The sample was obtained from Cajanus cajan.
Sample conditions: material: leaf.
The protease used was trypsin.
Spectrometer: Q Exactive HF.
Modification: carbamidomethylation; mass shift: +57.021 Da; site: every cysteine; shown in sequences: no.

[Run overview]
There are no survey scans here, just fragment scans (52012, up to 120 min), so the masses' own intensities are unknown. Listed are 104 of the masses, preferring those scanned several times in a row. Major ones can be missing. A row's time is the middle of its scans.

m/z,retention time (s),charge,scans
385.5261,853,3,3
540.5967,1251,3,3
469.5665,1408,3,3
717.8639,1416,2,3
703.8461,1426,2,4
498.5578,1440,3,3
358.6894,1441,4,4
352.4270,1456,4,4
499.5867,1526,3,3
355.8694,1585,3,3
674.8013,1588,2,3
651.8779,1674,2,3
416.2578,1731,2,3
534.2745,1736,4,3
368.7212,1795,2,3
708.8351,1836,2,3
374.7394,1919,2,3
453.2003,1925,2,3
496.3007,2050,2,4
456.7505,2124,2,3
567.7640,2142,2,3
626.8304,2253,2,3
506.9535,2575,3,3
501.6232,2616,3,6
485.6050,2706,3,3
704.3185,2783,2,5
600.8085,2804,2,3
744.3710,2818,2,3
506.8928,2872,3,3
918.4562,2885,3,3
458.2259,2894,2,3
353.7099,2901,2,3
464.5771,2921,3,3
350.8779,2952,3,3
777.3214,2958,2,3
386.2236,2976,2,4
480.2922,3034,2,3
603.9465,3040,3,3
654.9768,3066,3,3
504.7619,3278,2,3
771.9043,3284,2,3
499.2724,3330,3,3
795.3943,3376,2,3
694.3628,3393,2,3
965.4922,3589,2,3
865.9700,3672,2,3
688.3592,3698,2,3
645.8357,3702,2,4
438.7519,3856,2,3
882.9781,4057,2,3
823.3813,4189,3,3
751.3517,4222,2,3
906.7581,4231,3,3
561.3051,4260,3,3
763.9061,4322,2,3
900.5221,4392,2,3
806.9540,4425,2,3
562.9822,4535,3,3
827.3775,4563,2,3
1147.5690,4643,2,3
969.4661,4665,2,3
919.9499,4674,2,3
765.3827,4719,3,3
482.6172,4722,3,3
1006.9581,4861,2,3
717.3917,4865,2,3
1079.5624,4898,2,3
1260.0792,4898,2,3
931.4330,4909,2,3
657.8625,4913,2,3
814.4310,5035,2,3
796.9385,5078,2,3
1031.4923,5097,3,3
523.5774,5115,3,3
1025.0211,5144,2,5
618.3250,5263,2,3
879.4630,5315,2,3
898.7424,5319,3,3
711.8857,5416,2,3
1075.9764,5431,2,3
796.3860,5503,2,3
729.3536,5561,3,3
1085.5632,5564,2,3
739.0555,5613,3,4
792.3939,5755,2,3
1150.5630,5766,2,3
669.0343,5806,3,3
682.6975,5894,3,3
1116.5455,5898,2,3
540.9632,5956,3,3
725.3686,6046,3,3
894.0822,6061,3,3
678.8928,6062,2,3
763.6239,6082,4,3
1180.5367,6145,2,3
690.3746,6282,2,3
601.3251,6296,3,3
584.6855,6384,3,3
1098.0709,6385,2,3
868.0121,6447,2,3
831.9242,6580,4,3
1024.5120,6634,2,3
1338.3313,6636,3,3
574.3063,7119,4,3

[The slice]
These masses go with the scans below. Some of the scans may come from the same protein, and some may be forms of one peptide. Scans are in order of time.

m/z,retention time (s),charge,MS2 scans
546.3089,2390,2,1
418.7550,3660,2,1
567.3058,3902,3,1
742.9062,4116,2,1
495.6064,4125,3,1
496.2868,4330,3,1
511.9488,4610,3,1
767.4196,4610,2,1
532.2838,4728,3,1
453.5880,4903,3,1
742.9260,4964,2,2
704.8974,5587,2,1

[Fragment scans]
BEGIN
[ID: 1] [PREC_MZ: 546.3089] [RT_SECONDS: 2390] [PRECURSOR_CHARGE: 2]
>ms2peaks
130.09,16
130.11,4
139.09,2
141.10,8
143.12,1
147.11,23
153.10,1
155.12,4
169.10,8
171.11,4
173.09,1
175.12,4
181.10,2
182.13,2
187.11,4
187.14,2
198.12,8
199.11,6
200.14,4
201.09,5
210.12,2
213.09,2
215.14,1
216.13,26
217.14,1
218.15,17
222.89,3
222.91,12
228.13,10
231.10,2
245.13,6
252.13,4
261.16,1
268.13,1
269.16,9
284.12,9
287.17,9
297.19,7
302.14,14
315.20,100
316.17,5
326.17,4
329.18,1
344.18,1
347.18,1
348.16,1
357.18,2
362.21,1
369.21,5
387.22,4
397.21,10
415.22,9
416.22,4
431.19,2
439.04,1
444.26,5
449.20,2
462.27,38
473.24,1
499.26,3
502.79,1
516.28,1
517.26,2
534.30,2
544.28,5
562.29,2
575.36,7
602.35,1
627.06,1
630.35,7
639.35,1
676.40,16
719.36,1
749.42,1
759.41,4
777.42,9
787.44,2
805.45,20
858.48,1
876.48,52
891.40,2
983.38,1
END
Possible peptides:
#1 SKAETIFPAK | 99%
Fragment ions: y1 (147.11), y2 (218.15), y3 (315.20), y4 (462.27), y5 (575.36), y6 (676.40), y7 (805.45), y8 (876.48), y9++ (502.79), b2 (216.13), b3 (287.17), b4 (416.22), b5 (517.26), b6 (630.35), b7 (777.42), y1-NH3 (130.09), y2-H2O (200.14), y3-H2O (297.19), y4-H2O (444.26), y7-H2O (787.44), y8-H2O (858.48), b2-H2O (198.12), b2-NH3 (199.11), b3-H2O (269.16), b5-H2O (499.26), b7-H2O (759.41), a6 (602.35), a7 (749.42), PA-CO internal (141.10), PA internal (169.10), AE-CO internal (173.09), TI-CO internal (187.14), AE internal (201.09), ET-H2O internal (213.09), TI internal (215.14), FP-CO internal (217.14), ET internal (231.10), FP internal (245.13), IF internal (261.16), AET-H2O internal (284.12), AET internal (302.14), FPA internal (316.17), ETI-H2O internal (326.17), KAE internal (329.18), ETI internal (344.18), TIF internal (362.21), AETI internal (415.22)

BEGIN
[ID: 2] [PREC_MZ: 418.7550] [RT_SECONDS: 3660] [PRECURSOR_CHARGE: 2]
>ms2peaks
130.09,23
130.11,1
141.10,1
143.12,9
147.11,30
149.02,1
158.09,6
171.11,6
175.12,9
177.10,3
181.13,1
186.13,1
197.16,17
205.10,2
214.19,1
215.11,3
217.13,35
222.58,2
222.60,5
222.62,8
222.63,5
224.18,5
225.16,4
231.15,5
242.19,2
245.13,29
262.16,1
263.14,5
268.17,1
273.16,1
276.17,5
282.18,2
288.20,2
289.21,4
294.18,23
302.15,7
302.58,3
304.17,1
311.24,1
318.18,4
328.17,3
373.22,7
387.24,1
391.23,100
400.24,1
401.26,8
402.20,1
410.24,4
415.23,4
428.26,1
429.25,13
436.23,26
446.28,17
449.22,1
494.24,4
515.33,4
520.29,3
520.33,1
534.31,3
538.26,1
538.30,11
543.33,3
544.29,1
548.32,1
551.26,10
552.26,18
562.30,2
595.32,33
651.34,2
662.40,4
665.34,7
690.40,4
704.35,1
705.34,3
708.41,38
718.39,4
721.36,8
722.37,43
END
Possible peptides:
#1 KLGFPFK | 99%
Fragment ions: y1 (147.11), y2 (294.18), y3 (391.23), y4 (538.30), y5 (595.32), y6 (708.41), b2 (242.19), b4 (446.28), b5 (543.33), b6 (690.40), y1-NH3 (130.09), y2-H2O (276.17), y3-H2O (373.22), y4-H2O (520.29), b2-H2O (224.18), b2-NH3 (225.16), b3-NH3 (282.18), b4-H2O (428.26), b4-NH3 (429.25), a2 (214.19), a5 (515.33), a6 (662.40), precursor-NH3++ (410.24), LG-CO internal (143.12), LG internal (171.11), GF-CO internal (177.10), GF internal (205.10), FP-CO internal (217.13), FP internal (245.13), GFP internal (302.15), LGF internal (318.18), LGFP internal (415.23), GFPF internal (449.22)

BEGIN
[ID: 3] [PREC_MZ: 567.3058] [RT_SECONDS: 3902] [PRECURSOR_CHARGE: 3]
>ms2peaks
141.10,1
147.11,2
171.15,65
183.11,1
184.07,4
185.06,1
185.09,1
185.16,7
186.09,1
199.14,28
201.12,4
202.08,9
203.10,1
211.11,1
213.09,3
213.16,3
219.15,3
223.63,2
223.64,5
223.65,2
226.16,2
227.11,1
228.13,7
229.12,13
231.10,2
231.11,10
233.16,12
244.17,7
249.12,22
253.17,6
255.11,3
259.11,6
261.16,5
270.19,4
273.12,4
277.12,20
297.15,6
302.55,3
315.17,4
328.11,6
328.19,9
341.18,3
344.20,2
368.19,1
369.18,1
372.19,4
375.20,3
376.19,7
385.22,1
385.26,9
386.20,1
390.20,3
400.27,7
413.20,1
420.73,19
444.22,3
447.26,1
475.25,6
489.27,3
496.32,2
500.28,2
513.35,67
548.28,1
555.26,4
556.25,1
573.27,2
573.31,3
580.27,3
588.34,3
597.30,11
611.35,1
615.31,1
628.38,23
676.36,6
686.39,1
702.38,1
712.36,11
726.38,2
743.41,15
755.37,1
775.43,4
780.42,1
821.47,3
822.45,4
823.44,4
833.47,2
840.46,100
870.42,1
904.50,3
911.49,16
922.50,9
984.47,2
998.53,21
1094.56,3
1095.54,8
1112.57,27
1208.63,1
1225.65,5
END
Possible peptides:
#1 VVEFINSAPDDIRPK | 99%
Fragment ions: y1 (147.11), y2 (244.17), y3 (400.27), y4 (513.35), y5 (628.38), y6 (743.41), y7 (840.46), y7++ (420.73), y8 (911.49), y9 (998.53), y10 (1112.57), y11 (1225.65), b2 (199.14), b3 (328.19), b4 (475.25), b5 (588.34), b6 (702.38), y2-H2O (226.16), y4-NH3 (496.32), y5-NH3 (611.35), y6-NH3 (726.38), y7-H2O (822.45), y7-NH3 (823.44), y10-H2O (1094.56), y10-NH3 (1095.54), y10-NH3++ (548.28), y11-NH3 (1208.63), a2 (171.15), a4 (447.26), NS-H2O internal (184.07), PD-CO internal (185.09), VE-CO internal (201.12), NS internal (202.08), VE-H2O internal (211.11), PD internal (213.09), IN internal (228.13), VE internal (229.12), FI-CO internal (233.16), EF-CO internal (249.12), NSA-H2O internal (255.11), EF-H2O internal (259.11), FI internal (261.16), IR internal (270.19), NSA internal (273.12), EF internal (277.12), INS-H2O internal (297.15), INS internal (315.17), PDD internal (328.11), EFI-H2O internal (372.19), FIN internal (375.20), VEF internal (376.19), DIR internal (385.22), INSA internal (386.20), EFI internal (390.20), VEFI internal (489.27), PDDIR internal (597.30)

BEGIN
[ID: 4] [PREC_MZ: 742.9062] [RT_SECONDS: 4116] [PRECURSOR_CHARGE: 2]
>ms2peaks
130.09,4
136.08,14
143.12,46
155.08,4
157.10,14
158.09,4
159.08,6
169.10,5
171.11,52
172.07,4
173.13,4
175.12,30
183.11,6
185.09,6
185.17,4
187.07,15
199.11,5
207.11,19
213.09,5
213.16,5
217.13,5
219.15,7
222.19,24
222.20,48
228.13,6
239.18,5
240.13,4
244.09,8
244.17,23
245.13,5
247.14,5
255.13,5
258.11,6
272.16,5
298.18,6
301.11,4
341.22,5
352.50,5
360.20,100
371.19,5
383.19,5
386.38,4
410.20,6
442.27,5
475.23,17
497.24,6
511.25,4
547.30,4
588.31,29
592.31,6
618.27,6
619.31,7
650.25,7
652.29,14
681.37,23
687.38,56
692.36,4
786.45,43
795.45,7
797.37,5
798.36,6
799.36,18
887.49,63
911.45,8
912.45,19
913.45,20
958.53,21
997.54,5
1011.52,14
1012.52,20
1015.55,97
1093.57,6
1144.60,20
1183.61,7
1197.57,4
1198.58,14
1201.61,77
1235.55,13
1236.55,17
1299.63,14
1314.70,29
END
Possible peptides:
#1 AVLGEGATVVLDGQR | 99%
Fragment ions: y1 (175.12), y3 (360.20), y4 (475.23), y5 (588.31), y6 (687.38), y7 (786.45), y8 (887.49), y9 (958.53), y10 (1015.55), y11 (1144.60), y12 (1201.61), y13 (1314.70), b2 (171.11), b4 (341.22), y1-NH3 (158.09), y10-H2O (997.54), y12-H2O (1183.61), y12-H2O++ (592.31), a2 (143.12), GE-CO internal (159.08), VL-CO internal (185.17), GE internal (187.07), VL internal (213.16), GEG internal (244.09), EGA internal (258.11), ATV internal (272.16), DGQ internal (301.11)

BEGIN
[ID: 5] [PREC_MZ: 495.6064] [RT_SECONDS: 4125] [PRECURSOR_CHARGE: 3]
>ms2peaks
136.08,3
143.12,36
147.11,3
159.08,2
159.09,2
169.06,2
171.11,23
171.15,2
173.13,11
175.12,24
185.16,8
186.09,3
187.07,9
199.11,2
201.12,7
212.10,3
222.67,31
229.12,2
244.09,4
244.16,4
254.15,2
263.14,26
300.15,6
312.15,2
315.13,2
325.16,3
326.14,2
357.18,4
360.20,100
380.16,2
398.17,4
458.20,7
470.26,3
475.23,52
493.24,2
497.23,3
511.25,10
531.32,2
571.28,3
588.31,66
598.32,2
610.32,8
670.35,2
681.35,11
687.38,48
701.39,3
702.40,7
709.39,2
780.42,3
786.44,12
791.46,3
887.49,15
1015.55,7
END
Same neutral mass as scan 4, at another charge and at about the same time. Shared peaks include that scan's y1, y3, y4, y5, y6, y7, y8 and y10.
Possible peptides:
#1 AVLGEGATVVLDGQR | 99%
Fragment ions: y1 (175.12), y3 (360.20), y4 (475.23), y5 (588.31), y6 (687.38), y7 (786.44), y8 (887.49), y10 (1015.55), b2 (171.11), b5 (470.26), b7 (598.32), y4-NH3 (458.20), y5-NH3 (571.28), y6-NH3 (670.35), b8-H2O (681.35), b9-H2O (780.42), a2 (143.12), GE-CO internal (159.08), GE-H2O internal (169.06), TV-CO internal (173.13), GQ internal (186.09), GE internal (187.07), TV internal (201.12), LD internal (229.12), GEG internal (244.09), LGE internal (300.15), GEGA internal (315.13), LGEG internal (357.18)

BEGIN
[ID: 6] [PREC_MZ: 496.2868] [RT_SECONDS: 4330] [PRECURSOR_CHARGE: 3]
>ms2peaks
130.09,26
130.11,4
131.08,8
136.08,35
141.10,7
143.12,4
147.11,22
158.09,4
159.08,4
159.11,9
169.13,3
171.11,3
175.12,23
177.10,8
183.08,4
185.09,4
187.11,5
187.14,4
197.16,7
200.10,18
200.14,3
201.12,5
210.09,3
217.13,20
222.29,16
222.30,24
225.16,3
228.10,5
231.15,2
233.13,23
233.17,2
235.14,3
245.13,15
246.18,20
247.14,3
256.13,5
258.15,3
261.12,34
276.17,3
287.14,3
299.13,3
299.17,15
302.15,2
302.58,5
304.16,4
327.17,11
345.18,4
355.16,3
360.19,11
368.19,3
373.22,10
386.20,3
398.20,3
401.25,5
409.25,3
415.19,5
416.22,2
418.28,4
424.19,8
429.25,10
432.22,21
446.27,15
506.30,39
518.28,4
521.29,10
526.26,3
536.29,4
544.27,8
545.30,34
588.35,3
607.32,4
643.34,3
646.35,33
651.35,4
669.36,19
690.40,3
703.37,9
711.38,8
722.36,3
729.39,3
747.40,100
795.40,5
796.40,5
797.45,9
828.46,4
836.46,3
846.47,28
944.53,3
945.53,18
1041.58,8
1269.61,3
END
Relative to scan 2, the neutral mass is about 650.34 Da heavier. Recurring here: scan 2's b4, b6 and y1. Shifted by that mass: that scan's y2 to 944.53 (y7 here), y3 to 1041.58 (y8 here).
Possible peptides:
#1 KLGFPFKYPYVK | 99%
Fragment ions: y1 (147.11), y2 (246.18), y3 (409.25), y4 (506.30), y5 (669.36), y6 (797.45), y7 (944.53), y8 (1041.58), y8++ (521.29), b4 (446.27), b6 (690.40), y1-NH3 (130.09), b2-NH3 (225.16), b3-H2O++ (141.10), b4-NH3 (429.25), a4 (418.28), GFP internal (302.15), PYV internal (360.19), PFK internal (373.22), YPY internal (424.19), PFKY internal (536.29), PFKYPY internal (796.40), imm Y (136.08)
Apparently also in the isolation window: ASSVAQVVTTLQER/3 at m/z 496.94, with b2 (159.08), y1 (175.12), y2 (304.16), b4 (345.18), b5 (416.22), y3 (432.22), b6 (544.27), y4 (545.30), b7 (643.34), y5 (646.35), y6 (747.40), y7 (846.47), y8 (945.53)

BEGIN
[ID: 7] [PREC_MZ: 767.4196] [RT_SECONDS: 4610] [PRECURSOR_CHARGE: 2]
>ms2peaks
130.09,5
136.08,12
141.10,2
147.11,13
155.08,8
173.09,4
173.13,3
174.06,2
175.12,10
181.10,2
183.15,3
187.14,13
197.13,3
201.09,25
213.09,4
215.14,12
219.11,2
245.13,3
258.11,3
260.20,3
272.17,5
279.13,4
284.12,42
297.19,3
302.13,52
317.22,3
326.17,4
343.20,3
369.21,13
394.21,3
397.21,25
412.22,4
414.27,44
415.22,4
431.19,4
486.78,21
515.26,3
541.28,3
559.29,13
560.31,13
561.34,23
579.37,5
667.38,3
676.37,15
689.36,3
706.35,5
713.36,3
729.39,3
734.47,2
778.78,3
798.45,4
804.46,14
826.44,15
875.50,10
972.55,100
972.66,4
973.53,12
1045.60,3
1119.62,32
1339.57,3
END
Possible peptides:
#1 AETIFPAKDFPGIK | 99%
Fragment ions: y1 (147.11), y2 (260.20), y3 (317.22), y4 (414.27), y5 (561.34), y6 (676.37), y7 (804.46), y8 (875.50), y9 (972.55), y9++ (486.78), y10 (1119.62), y10++ (560.31), y12++ (667.38), b2 (201.09), b3 (302.13), b4 (415.22), y1-NH3 (130.09), b3-H2O (284.12), b4-H2O (397.21), a2 (173.09), PG internal (155.08), TI-CO internal (187.14), TI-H2O internal (197.13), TI internal (215.14), FP internal (245.13), PAK internal (297.19), PAKD internal (412.22), PAKDF internal (559.29)

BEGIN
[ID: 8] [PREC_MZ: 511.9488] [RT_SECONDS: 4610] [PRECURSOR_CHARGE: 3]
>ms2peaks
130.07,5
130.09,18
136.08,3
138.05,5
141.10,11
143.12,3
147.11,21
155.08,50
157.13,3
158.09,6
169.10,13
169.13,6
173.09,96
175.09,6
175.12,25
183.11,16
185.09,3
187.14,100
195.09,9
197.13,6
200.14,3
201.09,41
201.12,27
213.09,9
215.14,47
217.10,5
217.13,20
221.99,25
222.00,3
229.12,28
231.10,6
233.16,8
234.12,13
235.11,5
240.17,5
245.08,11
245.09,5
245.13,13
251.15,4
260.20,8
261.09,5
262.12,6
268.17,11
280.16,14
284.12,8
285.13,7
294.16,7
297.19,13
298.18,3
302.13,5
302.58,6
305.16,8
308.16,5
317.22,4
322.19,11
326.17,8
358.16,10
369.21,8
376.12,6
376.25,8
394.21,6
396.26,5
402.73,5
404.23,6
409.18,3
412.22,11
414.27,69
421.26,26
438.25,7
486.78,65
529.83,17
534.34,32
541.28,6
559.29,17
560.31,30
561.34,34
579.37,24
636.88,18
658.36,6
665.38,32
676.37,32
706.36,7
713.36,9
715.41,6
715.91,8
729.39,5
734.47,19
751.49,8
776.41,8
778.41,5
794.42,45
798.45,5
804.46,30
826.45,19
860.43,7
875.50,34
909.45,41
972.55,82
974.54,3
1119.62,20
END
Same neutral mass as scan 7, in a different charge state and at about the same time. Recurring here: scan 7's y5, y6, y7, y8, y9, y9++, y10 and y10++.
Possible peptides:
#1 AETIFPAKDFPGIK | 99%
Fragment ions: y1 (147.11), y2 (260.20), y3 (317.22), y4 (414.27), y5 (561.34), y6 (676.37), y7 (804.46), y7++ (402.73), y8 (875.50), y8++ (438.25), y9 (972.55), y9++ (486.78), y10 (1119.62), y10++ (560.31), b2 (201.09), b3 (302.13), y1-NH3 (130.09), y4-H2O (396.26), y6-H2O (658.36), b3-H2O (284.12), a2 (173.09), PGI internal (268.17), PAK internal (297.19), PAKD internal (412.22), PAKDF internal (559.29)
Apparently also in the isolation window: LDEMIVFR/2 at m/z 511.77, with y1 (175.12), b2 (229.12), y2 (322.19), b3 (358.16), y3 (421.26), y4 (534.34), y5 (665.38), y6 (794.42), y7 (909.45)

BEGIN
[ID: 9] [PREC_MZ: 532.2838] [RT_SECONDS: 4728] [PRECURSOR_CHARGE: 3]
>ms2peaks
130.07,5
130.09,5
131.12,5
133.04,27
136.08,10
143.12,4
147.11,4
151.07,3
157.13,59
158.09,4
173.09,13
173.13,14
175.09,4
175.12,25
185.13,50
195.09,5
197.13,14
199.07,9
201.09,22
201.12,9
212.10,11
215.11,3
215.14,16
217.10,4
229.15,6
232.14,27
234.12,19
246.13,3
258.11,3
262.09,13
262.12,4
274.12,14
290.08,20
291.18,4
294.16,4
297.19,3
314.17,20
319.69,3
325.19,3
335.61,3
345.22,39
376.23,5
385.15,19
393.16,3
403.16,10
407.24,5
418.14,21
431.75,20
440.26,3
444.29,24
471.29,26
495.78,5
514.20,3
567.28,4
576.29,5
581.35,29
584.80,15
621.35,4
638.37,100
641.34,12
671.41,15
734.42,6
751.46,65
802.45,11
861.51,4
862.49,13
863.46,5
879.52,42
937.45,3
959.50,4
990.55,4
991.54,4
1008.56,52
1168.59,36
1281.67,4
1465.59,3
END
Possible peptides:
#1 LAELCEQLGHVLGR | 99%
Fragment ions: y1 (175.12), y2 (232.14), y3 (345.22), y4 (444.29), y5 (581.35), y5++ (291.18), y6 (638.37), y6++ (319.69), y7 (751.46), y7++ (376.23), y8 (879.52), y8++ (440.26), y9 (1008.56), y10 (1168.59), y10++ (584.80), y11 (1281.67), y11++ (641.34), b2 (185.13), b3 (314.17), y1-NH3 (158.09), y2-NH3 (215.11), y6-NH3 (621.35), y7-NH3 (734.42), y8-NH3 (862.49), y8-NH3++ (431.75), y9-H2O (990.55), y9-NH3 (991.54), y9-H2O++ (495.78), a2 (157.13), AE-CO internal (173.09), GH internal (195.09), AE internal (201.09), LC-CO internal (246.13), EQ internal (258.11), CE-CO internal (262.09), LC internal (274.12), CE internal (290.08), GHV internal (294.16), ELC-H2O internal (385.15), ELC internal (403.16), LGHV internal (407.24), CEQ internal (418.14), imm C(cam) (133.04)

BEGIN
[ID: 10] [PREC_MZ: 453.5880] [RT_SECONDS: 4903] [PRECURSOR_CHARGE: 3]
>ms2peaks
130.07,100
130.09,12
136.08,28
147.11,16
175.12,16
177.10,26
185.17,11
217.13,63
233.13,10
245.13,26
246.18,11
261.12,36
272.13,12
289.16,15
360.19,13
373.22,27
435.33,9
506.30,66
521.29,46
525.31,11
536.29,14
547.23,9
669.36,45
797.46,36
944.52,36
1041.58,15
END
Against scan 6, this peptide measures about 128.10 Da lighter. The peaks in common include that scan's y1, y2, y4, y5, y6, y7, y8 and y8++.
Possible peptides:
#1 LGFPFKYPYVK | 99%
Fragment ions: y1 (147.11), y2 (246.18), y4 (506.30), y5 (669.36), y6 (797.46), y7 (944.52), y8 (1041.58), y8++ (521.29), y1-NH3 (130.09), FP-CO internal (217.13), YP-CO internal (233.13), FP internal (245.13), YP internal (261.12), PYV internal (360.19), PFK internal (373.22), PFKY internal (536.29), imm Y (136.08)

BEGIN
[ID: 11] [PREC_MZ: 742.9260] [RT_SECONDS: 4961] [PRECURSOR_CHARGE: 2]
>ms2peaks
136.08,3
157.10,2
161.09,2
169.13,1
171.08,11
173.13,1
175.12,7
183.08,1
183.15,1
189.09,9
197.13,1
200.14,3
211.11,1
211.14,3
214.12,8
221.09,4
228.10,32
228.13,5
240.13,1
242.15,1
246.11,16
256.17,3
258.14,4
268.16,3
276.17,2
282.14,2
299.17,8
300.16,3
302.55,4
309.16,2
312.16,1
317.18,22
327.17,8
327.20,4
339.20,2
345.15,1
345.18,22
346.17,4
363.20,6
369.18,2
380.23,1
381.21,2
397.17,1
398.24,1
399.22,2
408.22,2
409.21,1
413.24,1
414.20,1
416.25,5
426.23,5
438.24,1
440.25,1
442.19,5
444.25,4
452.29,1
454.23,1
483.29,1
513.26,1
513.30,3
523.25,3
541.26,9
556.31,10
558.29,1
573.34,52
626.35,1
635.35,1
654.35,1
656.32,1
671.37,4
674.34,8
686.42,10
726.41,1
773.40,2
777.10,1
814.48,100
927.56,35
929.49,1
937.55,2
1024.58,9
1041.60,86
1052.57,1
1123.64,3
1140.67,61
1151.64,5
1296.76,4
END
Possible peptides:
#1 STGVVNLAGLPISTR | 99%
Fragment ions: y1 (175.12), y2 (276.17), y3 (363.20), y5 (573.34), y6 (686.42), y8 (814.48), y9 (927.56), y10 (1041.60), y11 (1140.67), y13 (1296.76), b2 (189.09), b3 (246.11), b4 (345.18), b5 (444.25), b6 (558.29), b7 (671.37), y3-NH3 (346.17), y5-NH3 (556.31), y7-NH3 (726.41), y10-NH3 (1024.58), y11-NH3 (1123.64), b2-H2O (171.08), b3-H2O (228.10), b4-H2O (327.17), b5-H2O (426.23), b6-NH3 (541.26), b7-NH3 (654.35), a2 (161.09), a4 (317.18), a5 (416.25), GV internal (157.10), LP-CO internal (183.15), NL-CO internal (200.14), LP internal (211.14), VN internal (214.12), NL internal (228.13), TGV-H2O internal (240.13), LAG internal (242.15), GVV internal (256.17), TGV internal (258.14), GLP internal (268.16), NLA internal (299.17), VNL internal (327.20), AGLP internal (339.20), VNLA internal (398.24), PIST internal (399.22)

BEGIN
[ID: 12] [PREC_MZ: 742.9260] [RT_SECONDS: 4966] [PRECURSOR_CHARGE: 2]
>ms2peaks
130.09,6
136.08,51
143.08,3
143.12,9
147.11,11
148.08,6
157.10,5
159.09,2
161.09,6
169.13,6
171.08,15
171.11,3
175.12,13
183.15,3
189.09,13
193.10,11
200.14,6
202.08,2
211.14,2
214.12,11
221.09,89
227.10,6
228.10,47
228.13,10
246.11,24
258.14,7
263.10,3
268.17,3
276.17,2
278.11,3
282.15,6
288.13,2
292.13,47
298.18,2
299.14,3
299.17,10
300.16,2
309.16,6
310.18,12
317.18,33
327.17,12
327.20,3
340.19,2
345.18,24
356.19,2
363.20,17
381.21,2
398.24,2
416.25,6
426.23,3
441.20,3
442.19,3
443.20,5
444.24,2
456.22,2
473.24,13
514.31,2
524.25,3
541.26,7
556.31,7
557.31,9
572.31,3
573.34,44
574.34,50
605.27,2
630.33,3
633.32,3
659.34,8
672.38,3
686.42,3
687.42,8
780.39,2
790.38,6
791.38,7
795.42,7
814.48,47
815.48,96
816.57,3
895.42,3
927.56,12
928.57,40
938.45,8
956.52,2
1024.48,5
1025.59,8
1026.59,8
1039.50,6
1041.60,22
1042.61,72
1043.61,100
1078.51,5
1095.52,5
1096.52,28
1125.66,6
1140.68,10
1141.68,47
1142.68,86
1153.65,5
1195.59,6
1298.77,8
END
The same precursor as scan 11 and at about the same time. Recurring here: scan 11's y2, y3, y5, y6, y8, y9, y10 and y11.
Possible peptides:
#1 STGVVNLAGLPISTR | 99%
Fragment ions: y1 (175.12), y2 (276.17), y3 (363.20), y5 (573.34), y6 (686.42), y8 (814.48), y9 (927.56), y10 (1041.60), y11 (1140.68), b2 (189.09), b3 (246.11), b4 (345.18), b5 (444.24), y5-NH3 (556.31), b2-H2O (171.08), b3-H2O (228.10), b4-H2O (327.17), b5-H2O (426.23), b6-NH3 (541.26), a2 (161.09), a4 (317.18), a5 (416.25), TGV internal (258.14), GLP internal (268.17), PIS internal (298.18), NLA internal (299.17), VNL internal (327.20), NLAG internal (356.19), VNLA internal (398.24)

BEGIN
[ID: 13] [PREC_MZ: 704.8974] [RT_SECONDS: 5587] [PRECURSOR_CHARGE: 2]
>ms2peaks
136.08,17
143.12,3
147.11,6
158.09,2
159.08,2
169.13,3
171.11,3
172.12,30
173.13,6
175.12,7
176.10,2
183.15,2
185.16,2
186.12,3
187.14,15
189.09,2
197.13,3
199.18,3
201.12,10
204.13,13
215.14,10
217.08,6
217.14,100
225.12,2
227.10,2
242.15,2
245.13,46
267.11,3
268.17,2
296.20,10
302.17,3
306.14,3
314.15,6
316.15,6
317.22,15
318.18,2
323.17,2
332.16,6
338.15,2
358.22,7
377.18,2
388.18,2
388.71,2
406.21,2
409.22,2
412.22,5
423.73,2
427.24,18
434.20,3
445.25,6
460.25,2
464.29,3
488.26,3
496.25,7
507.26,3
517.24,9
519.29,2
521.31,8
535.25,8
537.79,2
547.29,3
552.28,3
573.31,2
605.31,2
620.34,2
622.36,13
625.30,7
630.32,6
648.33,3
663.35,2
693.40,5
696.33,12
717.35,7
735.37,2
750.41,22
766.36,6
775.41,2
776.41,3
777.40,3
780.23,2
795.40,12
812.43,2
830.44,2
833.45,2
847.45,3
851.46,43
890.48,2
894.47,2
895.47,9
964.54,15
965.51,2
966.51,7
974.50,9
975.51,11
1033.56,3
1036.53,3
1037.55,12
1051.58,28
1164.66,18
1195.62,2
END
Possible peptides:
#1 MIISITGATGFIGK | 99%
Fragment ions: y1 (147.11), y2 (204.13), y3 (317.22), y4 (464.29), y5 (521.31), y6 (622.36), y7 (693.40), y8 (750.41), y9 (851.46), y10 (964.54), y11 (1051.58), y12 (1164.66), b2 (245.13), b3 (358.22), b4 (445.25), y2-H2O (186.12), y9-H2O (833.45), y11-H2O (1033.56), b4-H2O (427.24), a2 (217.14), IG-CO internal (143.12), TG internal (159.08), IG internal (171.11), IS-CO internal (173.13), IT-CO internal (187.14), IT-H2O internal (197.13), IS internal (201.12), IT internal (215.14), SIT internal (302.17), TGF internal (306.14), GFI internal (318.18), ATGF internal (377.18)

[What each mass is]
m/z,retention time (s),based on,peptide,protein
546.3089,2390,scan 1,SKAETIFPAK,Epimerase family protein slr1223 family (A0A151TMM2)
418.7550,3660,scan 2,KLGFPFK,Epimerase family protein slr1223 family (A0A151TMM2)
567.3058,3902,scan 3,VVEFINSAPDDIRPK,Epimerase family protein slr1223 family (A0A151TMM2)
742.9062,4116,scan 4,AVLGEGATVVLDGQR,Epimerase family protein slr1223 family (A0A151TMM2)
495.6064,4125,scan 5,AVLGEGATVVLDGQR,Epimerase family protein slr1223 family (A0A151TMM2)
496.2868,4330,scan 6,KLGFPFKYPYVK,Epimerase family protein slr1223 family (A0A151TMM2)
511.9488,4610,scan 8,AETIFPAKDFPGIK,Epimerase family protein slr1223 family (A0A151TMM2)
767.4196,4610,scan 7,AETIFPAKDFPGIK,Epimerase family protein slr1223 family (A0A151TMM2)
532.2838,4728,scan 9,LAELCEQLGHVLGR,Epimerase family protein slr1223 family (A0A151TMM2)
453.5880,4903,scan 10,LGFPFKYPYVK,Epimerase family protein slr1223 family (A0A151TMM2)
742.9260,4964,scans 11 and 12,STGVVNLAGLPISTR,Epimerase family protein slr1223 family (A0A151TMM2)
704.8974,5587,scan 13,MIISITGATGFIGK,Epimerase family protein slr1223 family (A0A151TMM2)

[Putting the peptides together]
- Scans 1, 2, 3, 4, 5, 6, 7, 8, 9, 10, 11, 12 and 13: 10 peptides of Epimerase family protein slr1223 family (KK1_021901, A0A151TMM2). These scans cover residues 1-14, 35-50, 64-78, 98-112, 235-248, 261-275 and 283-294 of its 302 residues.